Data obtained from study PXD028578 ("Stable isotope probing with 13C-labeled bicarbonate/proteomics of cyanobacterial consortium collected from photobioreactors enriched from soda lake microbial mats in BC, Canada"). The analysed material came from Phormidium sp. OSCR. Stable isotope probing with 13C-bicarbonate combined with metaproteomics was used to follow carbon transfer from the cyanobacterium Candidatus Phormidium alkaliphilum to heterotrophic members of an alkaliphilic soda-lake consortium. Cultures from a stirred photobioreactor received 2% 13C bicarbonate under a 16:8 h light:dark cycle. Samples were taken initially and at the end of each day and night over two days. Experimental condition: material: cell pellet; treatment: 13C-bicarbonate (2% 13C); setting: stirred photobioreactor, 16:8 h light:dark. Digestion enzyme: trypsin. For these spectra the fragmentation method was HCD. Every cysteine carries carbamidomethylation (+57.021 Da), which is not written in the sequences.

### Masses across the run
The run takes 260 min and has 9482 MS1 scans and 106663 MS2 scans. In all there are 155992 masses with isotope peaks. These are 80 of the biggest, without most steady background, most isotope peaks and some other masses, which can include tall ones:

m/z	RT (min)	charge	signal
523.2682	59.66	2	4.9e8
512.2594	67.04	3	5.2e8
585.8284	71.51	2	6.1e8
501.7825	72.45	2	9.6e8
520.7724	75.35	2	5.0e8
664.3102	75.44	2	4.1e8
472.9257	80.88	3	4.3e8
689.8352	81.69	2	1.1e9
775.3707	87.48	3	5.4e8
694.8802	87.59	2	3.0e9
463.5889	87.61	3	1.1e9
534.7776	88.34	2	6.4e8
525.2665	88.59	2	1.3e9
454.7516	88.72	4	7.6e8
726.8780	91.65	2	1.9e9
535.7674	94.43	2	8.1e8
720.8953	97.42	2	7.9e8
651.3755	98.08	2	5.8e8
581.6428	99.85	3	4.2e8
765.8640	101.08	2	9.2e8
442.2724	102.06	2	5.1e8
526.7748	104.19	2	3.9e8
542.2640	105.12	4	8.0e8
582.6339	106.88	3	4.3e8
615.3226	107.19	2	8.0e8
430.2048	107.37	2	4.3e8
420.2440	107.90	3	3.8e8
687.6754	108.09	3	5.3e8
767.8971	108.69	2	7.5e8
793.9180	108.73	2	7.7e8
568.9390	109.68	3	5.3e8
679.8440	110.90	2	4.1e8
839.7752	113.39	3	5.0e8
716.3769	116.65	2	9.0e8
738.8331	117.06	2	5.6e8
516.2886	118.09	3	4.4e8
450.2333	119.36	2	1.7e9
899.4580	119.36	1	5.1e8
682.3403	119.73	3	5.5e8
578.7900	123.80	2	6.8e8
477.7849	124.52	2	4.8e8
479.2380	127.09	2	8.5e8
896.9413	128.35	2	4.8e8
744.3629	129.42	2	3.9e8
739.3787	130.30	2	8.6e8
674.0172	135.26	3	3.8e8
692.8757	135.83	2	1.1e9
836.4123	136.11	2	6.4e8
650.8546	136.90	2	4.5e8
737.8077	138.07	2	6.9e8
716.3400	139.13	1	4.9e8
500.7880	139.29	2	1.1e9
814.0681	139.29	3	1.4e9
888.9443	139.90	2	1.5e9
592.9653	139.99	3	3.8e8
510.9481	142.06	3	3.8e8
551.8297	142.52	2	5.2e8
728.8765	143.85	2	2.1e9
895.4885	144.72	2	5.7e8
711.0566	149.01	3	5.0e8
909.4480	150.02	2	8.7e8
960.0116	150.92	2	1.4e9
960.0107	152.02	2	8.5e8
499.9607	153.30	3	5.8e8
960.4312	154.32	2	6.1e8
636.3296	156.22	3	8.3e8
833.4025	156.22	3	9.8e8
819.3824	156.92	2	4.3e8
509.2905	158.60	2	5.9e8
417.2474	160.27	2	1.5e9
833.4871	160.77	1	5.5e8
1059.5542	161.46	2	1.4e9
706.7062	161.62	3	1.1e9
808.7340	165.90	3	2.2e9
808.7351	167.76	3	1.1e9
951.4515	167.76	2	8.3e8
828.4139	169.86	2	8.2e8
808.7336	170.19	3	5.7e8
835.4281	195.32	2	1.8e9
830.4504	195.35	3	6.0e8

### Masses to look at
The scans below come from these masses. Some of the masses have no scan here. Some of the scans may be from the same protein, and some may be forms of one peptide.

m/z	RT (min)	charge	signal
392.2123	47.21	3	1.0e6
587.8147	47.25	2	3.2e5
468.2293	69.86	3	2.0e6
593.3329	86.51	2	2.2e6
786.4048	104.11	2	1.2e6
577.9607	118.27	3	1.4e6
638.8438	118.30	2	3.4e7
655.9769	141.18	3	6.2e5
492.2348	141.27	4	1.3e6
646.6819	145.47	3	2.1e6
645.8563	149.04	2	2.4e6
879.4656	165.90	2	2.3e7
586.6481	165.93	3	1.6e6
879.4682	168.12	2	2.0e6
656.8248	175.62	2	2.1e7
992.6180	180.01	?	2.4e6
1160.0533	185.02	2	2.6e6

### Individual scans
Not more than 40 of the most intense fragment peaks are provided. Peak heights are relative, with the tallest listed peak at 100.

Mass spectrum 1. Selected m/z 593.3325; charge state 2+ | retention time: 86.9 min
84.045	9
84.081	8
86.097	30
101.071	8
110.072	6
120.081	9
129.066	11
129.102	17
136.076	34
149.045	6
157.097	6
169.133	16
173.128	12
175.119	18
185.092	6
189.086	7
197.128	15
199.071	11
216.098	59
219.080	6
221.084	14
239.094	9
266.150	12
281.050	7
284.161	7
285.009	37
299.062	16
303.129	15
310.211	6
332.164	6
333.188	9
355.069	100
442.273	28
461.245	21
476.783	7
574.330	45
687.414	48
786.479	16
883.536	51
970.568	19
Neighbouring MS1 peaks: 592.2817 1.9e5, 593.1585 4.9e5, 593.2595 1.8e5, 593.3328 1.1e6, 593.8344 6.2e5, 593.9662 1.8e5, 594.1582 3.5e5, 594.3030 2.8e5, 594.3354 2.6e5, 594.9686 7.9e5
Annotated peaks: y1 175.119, y3 333.188, y4 461.245, y5 574.330, y6 687.414, y7 786.479, y8 883.536, y8^2+ 442.273, y9 970.568, b2 216.098, b3 303.129, y9-H2O^2+ 476.783, b2-NH3 199.071, int(SP-CO) 157.097, int(PV-CO) 169.133, int(SP) 185.092, int(PV) 197.128, int(SPV-H2O) 266.150, int(SPV) 284.161, int(PVI) 310.211, Imm-Q-NH3 84.045, Imm-L/I 86.097, Imm-Q 101.071
First choice: TNSPVILQASR - secure

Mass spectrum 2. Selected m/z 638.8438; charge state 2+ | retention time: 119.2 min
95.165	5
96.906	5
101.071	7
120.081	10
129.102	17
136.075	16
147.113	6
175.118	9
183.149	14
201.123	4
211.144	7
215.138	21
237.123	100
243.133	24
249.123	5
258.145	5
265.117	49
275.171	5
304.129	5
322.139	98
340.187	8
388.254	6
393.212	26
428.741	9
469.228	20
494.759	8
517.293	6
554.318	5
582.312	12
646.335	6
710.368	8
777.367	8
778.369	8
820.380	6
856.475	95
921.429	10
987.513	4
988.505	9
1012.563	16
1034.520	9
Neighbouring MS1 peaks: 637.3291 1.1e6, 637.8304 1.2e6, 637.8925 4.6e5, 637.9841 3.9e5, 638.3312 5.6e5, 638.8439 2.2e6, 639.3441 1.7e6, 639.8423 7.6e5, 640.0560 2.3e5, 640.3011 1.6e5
Annotated peaks: y1 147.113, y2 275.171, y3 388.254, y4 517.293, y5 646.335, y7 856.475, y7^2+ 428.741, y9 1012.563, b2 265.117, b3 322.139, y1-H2O 129.102, y2-NH3 258.145, b3-H2O 304.129, a2 237.123, int(PL-CO) 183.149, int(PL) 211.144, int(LE-CO) 215.138, int(LE) 243.133, int(PLE) 340.187, int(PLEE) 469.228, int(PLEEI) 582.312, int(PLEEIQ) 710.368, Imm-Q 101.071, Imm-Y 136.075
First choice: TYGVPLEEIQK - favoured / TYGVPIEEIQK - outside chance

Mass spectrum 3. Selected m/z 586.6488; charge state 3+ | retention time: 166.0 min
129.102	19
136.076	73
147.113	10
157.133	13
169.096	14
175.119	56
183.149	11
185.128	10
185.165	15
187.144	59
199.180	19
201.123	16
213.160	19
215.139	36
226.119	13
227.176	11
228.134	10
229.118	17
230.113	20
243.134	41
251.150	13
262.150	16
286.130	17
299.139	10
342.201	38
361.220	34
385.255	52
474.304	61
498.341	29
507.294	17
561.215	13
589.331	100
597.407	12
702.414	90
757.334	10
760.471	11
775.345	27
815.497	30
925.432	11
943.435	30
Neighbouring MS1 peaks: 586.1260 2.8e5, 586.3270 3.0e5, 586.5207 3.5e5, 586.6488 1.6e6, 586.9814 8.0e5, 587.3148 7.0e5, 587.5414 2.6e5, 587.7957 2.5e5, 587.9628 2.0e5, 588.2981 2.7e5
Annotated peaks: y1 175.119, y2 262.150, y3 361.220, y4 474.304, y5 589.331, y6 702.414, y7 815.497, b2 215.139, b7 775.345, b9 943.435, b7-H2O 757.334, b9-H2O 925.432, a2 187.144, int(AI-CO) 157.133, int(PA) 169.096, int(AI) 185.128, int(LV-CO) 185.165, int(IL-CO) 199.180, int(LD-CO) 201.123, int(LV) 213.160, int(IL) 227.176, int(LD) 229.118, int(TQ) 230.113, int(ILD) 342.201
First choice: TITQESDPAILDLVSR - secure

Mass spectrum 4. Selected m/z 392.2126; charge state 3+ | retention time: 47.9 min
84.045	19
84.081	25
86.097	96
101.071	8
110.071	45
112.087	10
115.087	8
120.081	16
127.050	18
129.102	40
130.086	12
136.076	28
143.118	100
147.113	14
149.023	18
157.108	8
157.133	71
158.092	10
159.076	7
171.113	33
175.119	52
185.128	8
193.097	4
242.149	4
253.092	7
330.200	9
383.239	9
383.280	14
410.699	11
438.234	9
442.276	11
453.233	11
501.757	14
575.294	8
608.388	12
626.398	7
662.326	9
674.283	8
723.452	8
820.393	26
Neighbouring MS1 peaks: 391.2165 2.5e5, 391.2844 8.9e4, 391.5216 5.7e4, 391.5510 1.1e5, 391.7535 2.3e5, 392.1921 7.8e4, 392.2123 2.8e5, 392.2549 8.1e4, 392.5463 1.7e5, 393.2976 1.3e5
Annotated peaks: y1 147.113, y4 438.234, y5 575.294, y6 662.326, y8 820.393, y8^2+ 410.699, b2 171.113, b3 242.149, y1-H2O 129.102, y1-NH3 130.086, a2 143.118, int(AI-CO) 157.133, int(GT) 159.076, int(AI) 185.128, Imm-K-NH3 84.081, Imm-L/I 86.097, Imm-H 110.071, Imm-Y 136.076
First choice: AVAIGTSHGAYK - secure

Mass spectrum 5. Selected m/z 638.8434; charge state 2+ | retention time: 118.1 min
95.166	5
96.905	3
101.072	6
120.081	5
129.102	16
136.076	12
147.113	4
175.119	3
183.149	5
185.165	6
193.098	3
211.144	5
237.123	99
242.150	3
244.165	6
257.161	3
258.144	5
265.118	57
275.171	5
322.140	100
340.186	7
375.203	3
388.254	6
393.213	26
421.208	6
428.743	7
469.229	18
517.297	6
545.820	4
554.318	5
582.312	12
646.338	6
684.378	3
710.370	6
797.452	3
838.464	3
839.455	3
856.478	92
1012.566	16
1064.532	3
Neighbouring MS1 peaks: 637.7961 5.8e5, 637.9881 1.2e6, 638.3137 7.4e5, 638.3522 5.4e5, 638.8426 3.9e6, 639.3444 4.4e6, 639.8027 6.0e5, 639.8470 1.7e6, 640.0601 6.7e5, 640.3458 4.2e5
Annotated peaks: y1 147.113, y2 275.171, y3 388.254, y4 517.297, y5 646.338, y7 856.478, y7^2+ 428.743, y9 1012.566, b2 265.118, b3 322.140, b4 421.208, y1-H2O 129.102, y2-H2O 257.161, y2-NH3 258.144, y7-H2O 838.464, y7-NH3 839.455, a2 237.123, a4 393.213, int(PL-CO) 183.149, int(PL) 211.144, int(IQ) 242.150, int(PLE) 340.186, int(PLEE) 469.229, int(PLEEI) 582.312, int(PLEEIQ) 710.370, Imm-Q 101.072, Imm-Y 136.076
First choice: TYGVPLEEIQK - favoured / TYGVPIEEIQK - outside chance

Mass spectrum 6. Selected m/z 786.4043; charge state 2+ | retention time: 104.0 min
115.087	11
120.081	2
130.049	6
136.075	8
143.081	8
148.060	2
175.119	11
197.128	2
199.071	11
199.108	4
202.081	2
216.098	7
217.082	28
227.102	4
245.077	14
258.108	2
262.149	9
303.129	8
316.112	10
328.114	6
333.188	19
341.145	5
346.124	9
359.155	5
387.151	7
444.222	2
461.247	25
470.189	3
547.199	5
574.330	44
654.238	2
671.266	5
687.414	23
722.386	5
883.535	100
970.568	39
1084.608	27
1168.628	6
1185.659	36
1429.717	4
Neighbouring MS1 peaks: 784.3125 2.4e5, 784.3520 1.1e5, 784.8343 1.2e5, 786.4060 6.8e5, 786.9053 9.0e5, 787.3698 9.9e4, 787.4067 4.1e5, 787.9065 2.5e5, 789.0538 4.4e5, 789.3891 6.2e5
Against scan 1, this peptide measures about 386.14 Da heavier. Recurring here: scan 1's y1, y3, y4, y5, y6, y8 and y9.
Annotated peaks: y1 175.119, y2 262.149, y3 333.188, y4 461.247, y5 574.330, y6 687.414, y8 883.535, y9 970.568, y10 1084.608, y11 1185.659, y13 1429.717, b2 143.081, b3 258.108, b4 387.151, y4-NH3 444.222, y11-NH3 1168.628, b5-H2O 470.189, b7-H2O 671.266, a2 115.087, a4 359.155, int(PV) 197.128, int(NS) 202.081, int(TN) 216.098, int(DE-CO) 217.082, int(DE) 245.077, int(TNS) 303.129, int(ADE) 316.112, int(DET-H2O) 328.114, int(DET) 346.124
First choice: AADETNSPVILQASR - secure

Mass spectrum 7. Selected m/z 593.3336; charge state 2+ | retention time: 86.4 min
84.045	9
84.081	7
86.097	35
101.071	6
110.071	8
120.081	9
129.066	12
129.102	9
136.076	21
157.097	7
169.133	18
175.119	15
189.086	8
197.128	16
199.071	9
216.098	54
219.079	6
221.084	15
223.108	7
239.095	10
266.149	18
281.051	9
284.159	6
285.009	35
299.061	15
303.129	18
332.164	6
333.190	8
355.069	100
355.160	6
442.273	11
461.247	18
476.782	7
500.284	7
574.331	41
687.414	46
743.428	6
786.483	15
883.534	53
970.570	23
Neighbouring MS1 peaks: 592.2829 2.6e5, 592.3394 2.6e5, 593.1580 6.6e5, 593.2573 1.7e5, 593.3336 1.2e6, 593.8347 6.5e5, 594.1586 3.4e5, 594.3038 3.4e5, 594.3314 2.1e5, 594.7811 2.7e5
Same precursor as scan 1. Recurring here: that scan's y3, y4, y5, y6, y7, y8, y8^2+ and y9.
Annotated peaks: y1 175.119, y3 333.190, y4 461.247, y5 574.331, y6 687.414, y7 786.483, y8 883.534, y8^2+ 442.273, y9 970.570, b2 216.098, b3 303.129, y9-H2O^2+ 476.782, b2-NH3 199.071, int(PV-CO) 169.133, int(PV) 197.128, int(SPV-H2O) 266.149, int(SPV) 284.159, Imm-Q-NH3 84.045, Imm-L/I 86.097, Imm-Q 101.071
First choice: TNSPVILQASR - secure

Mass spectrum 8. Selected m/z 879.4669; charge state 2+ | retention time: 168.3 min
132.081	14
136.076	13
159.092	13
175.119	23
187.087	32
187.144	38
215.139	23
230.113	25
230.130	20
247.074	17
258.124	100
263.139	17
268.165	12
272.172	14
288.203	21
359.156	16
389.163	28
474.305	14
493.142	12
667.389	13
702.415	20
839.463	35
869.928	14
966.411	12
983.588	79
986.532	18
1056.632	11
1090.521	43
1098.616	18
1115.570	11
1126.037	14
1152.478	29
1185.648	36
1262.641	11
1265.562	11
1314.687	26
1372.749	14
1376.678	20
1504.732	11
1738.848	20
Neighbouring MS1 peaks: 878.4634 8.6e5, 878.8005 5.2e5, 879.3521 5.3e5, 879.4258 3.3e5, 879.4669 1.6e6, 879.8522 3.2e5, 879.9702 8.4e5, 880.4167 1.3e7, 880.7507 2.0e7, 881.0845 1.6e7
Same neutral mass as scan 3, in a different charge state, but 2 min later. Recurring here: scan 3's b2, y1, y4 and y6.
Annotated peaks: y1 175.119, y4 474.305, y6 702.415, y9 983.588, y10 1098.616, y11 1185.648, y12 1314.687, b2 215.139, a2 187.144, int(TQE) 359.156
First choice: TITQESDPAILDLVSR - secure
Likely co-fragmented peptide: AWMAPTDQPHQNFEFPEEVLPR, charge 3, m/z 880.41; its peaks: b2 258.124, y2 272.172, b3 389.163, y7 839.463, y8 986.532, y9 1115.570, y10 1262.641, y11 1376.678, y14 1738.848

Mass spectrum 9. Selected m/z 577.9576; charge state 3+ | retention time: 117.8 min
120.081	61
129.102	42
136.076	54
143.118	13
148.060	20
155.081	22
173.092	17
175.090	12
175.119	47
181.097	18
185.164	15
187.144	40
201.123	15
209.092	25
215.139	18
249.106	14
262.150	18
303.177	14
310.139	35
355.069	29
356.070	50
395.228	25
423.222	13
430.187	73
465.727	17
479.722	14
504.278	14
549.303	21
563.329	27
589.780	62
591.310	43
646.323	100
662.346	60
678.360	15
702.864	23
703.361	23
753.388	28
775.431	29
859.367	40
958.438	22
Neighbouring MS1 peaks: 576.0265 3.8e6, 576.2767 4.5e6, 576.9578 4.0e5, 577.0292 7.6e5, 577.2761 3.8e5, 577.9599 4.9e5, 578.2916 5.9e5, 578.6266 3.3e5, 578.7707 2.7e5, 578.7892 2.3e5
Annotated peaks: y1 175.119, y2 303.177, y4 563.329, y5 678.360, y9^2+ 589.780, y10^2+ 646.323, y11^2+ 702.864, y12^2+ 753.388, b2-H2O 209.092, b3-H2O 310.139, b4-H2O 423.222, Imm-F 120.081, y11^2+ M+1 703.361
First choice: EPTLLNRDDDFIQR - secure

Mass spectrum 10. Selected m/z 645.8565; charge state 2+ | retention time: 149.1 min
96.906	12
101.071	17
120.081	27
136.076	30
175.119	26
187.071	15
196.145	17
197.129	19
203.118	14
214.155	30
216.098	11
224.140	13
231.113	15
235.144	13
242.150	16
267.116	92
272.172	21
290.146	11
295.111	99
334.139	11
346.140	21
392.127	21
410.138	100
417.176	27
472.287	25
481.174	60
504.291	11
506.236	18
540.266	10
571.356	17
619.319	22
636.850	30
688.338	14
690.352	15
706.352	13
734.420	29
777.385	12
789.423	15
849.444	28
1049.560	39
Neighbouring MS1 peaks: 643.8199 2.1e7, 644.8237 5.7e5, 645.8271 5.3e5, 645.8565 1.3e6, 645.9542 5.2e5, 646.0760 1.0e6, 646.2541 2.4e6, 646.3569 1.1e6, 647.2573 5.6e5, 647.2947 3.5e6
Annotated peaks: y1 175.119, y2 272.172, y4 472.287, y5 571.356, y6 734.420, y7 849.444, y9 1049.560, b2 242.150, b2-H2O 224.140, b5-NH3 540.266, a1 101.071, a2 214.155, parent-H2O^2+ 636.850, Imm-Y 136.076
First choice: QLSLDYVSIPR - secure

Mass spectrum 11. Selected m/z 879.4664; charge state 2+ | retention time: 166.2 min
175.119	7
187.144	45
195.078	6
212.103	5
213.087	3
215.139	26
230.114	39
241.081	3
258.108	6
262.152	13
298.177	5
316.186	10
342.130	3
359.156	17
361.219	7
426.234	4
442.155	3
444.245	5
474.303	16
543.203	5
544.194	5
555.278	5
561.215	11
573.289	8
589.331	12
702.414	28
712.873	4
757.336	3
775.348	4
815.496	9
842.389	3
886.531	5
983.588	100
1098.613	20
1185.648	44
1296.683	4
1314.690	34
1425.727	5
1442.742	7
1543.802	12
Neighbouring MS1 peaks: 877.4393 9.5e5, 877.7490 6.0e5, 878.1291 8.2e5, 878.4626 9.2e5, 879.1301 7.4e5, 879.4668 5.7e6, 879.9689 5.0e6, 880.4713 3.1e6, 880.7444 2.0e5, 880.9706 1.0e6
The same precursor as scan 8, but 2 min earlier. Recurring here: that scan's b2, y1, y4, y6, y9, y10, y11 and y12.
Annotated peaks: y1 175.119, y2 262.152, y3 361.219, y4 474.303, y5 589.331, y6 702.414, y7 815.496, y8 886.531, y9 983.588, y10 1098.613, y11 1185.648, y12 1314.690, y13 1442.742, y14 1543.802, b2 215.139, b3 316.186, b4 444.245, b5 573.289, b7 775.348, y12-H2O 1296.683, y13-NH3 1425.727, y13-H2O^2+ 712.873, b3-H2O 298.177, b4-H2O 426.234, b5-H2O 555.278, b7-H2O 757.336, a2 187.144, int(TQ-H2O) 212.103, int(DP) 213.087, int(TQ) 230.114, int(QE) 258.108, int(TQE) 359.156
First choice: TITQESDPAILDLVSR - secure

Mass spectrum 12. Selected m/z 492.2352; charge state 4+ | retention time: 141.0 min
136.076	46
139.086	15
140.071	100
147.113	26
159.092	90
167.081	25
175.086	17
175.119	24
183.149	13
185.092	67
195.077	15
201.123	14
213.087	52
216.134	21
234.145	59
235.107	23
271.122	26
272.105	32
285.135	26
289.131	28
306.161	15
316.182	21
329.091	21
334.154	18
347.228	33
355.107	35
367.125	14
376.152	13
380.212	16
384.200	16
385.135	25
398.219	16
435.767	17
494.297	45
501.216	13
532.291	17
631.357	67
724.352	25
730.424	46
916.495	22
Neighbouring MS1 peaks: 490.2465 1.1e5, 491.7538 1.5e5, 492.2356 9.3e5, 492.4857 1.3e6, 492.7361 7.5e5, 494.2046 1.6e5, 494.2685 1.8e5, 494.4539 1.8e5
Annotated peaks: y1 147.113, y2 234.145, y3 347.228, y4 494.297, y5 631.357, y5^2+ 316.182, y6 730.424, y7 916.495, y8^2+ 532.291, y12^2+ 724.352, y2-H2O 216.134, b2-H2O 213.087, b4-H2O 501.216, int(IS) 201.123, int(HF) 285.135, int(CK) 289.131, int(FW-CO) 306.161, int(FW) 334.154, int(VHF) 384.200, int(PDGD) 385.135, int(HFI) 398.219, Imm-W 159.092
First choice: ETCKPDGDFWVHFISK - secure

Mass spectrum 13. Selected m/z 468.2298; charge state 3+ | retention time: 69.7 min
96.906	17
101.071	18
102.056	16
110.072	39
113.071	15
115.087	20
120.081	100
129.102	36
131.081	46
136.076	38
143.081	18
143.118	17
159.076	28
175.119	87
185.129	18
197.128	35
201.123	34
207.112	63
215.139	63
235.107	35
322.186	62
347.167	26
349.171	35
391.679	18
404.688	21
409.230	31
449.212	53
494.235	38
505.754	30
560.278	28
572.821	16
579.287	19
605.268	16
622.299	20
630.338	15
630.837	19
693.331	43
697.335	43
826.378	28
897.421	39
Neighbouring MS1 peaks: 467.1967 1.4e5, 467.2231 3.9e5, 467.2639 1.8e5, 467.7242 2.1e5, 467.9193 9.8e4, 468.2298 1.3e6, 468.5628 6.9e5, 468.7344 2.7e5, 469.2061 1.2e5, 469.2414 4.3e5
Annotated peaks: y1 175.119, y3 347.167, y5 560.278, y6 697.335, y6^2+ 349.171, y7 826.378, y8 897.421, y8^2+ 449.212, y9^2+ 505.754, y10^2+ 579.287, b2 159.076, y7-H2O^2+ 404.688, a2 131.081, int(LA) 185.129, int(SF-CO) 207.112, int(SF) 235.107, Imm-E 102.056, Imm-H 110.072, Imm-F 120.081
First choice: ASSFLAEHNVGDR - secure

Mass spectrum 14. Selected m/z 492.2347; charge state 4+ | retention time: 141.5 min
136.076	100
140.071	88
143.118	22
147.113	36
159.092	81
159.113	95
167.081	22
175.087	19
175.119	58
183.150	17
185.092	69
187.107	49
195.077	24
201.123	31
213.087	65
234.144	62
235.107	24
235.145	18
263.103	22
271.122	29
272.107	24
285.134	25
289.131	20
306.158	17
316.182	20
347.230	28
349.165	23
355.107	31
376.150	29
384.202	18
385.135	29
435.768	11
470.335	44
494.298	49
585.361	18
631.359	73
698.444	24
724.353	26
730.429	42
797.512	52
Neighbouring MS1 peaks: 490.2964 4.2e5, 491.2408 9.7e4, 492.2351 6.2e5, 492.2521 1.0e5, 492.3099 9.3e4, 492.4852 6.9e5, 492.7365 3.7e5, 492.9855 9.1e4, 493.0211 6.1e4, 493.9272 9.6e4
Same precursor as scan 12. The peaks in common include scan 12's y1, y2, y3, y4, y5, y5^2+, y6 and y12^2+.
Annotated peaks: y1 147.113, y2 234.144, y3 347.230, y4 494.298, y5 631.359, y5^2+ 316.182, y6 730.429, y12^2+ 724.353, b2-H2O 213.087, int(VHF) 384.202, int(PDGD) 385.135, Imm-W 159.092
First choice: ETCKPDGDFWVHFISK - probable

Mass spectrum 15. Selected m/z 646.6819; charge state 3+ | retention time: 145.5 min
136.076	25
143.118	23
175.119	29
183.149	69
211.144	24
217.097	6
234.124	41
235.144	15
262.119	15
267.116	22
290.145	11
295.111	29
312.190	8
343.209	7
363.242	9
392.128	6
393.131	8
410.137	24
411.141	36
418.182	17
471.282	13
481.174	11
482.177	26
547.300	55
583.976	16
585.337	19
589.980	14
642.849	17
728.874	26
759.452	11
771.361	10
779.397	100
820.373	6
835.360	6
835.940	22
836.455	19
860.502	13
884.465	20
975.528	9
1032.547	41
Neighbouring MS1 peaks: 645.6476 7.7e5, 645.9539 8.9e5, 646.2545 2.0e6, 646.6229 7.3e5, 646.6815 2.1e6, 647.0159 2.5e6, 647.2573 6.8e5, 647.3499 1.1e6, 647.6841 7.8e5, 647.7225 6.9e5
Annotated peaks: y1 175.119, y3 343.209, y6^2+ 363.242, y8^2+ 471.282, y10^2+ 585.337, y11^2+ 642.849, y13^2+ 728.874, y14^2+ 779.397, y15^2+ 835.940, y16^2+ 884.465, y16^3+ 589.980, a2 143.118, int(PLT) 312.190
First choice: GIPLTGDDIDTDRIIPAR - secure

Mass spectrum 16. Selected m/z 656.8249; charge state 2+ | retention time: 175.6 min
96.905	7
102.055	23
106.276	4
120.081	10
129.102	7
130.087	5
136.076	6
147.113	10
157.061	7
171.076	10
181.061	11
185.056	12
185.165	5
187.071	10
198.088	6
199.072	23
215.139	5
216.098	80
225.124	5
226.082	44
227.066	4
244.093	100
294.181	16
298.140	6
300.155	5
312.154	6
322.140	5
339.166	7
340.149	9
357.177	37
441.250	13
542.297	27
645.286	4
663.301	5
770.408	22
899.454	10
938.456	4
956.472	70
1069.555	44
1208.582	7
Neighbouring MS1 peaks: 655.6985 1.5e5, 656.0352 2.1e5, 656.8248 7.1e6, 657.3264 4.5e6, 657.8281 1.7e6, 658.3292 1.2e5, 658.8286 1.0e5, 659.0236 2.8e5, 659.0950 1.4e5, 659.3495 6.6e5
Annotated peaks: -
First choice: no confident match

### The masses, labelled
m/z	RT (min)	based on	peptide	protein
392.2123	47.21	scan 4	AVAIGTSHGAYK	Fructose-1,6-bisphosphate aldolase (A0A1U7J8J2)
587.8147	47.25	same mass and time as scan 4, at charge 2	AVAIGTSHGAYK	Fructose-1,6-bisphosphate aldolase (A0A1U7J8J2)
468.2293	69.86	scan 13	ASSFLAEHNVGDR	-
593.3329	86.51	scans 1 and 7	TNSPVILQASR	a variant or close relative of Fructose-1,6-bisphosphate aldolase (A0A1U7J8J2)
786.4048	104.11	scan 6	AADETNSPVILQASR	a variant or close relative of Fructose-1,6-bisphosphate aldolase (A0A1U7J8J2)
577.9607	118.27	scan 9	EPTLLNRDDDFIQR	-
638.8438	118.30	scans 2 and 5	TYGVPLEEIQK (I or L uncertain)	Fructose-1,6-bisphosphate aldolase (A0A1U7J8J2)
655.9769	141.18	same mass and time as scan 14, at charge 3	ETCKPDGDFWVHFISK	-
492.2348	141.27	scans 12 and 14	ETCKPDGDFWVHFISK	-
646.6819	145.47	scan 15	GIPLTGDDIDTDRIIPAR	-
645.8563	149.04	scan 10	QLSLDYVSIPR	-
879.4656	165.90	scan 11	TITQESDPAILDLVSR	-
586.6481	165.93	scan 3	TITQESDPAILDLVSR	-
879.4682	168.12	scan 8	TITQESDPAILDLVSR	-
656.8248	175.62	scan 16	unassigned	-
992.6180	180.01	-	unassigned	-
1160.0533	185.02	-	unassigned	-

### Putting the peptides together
- Scans 1, 2, 4, 5, 6 and 7: 4 peptides of Fructose-1,6-bisphosphate aldolase (NIES30_06855, A0A1U7J8J2, Phormidium tenue) or of its close relatives.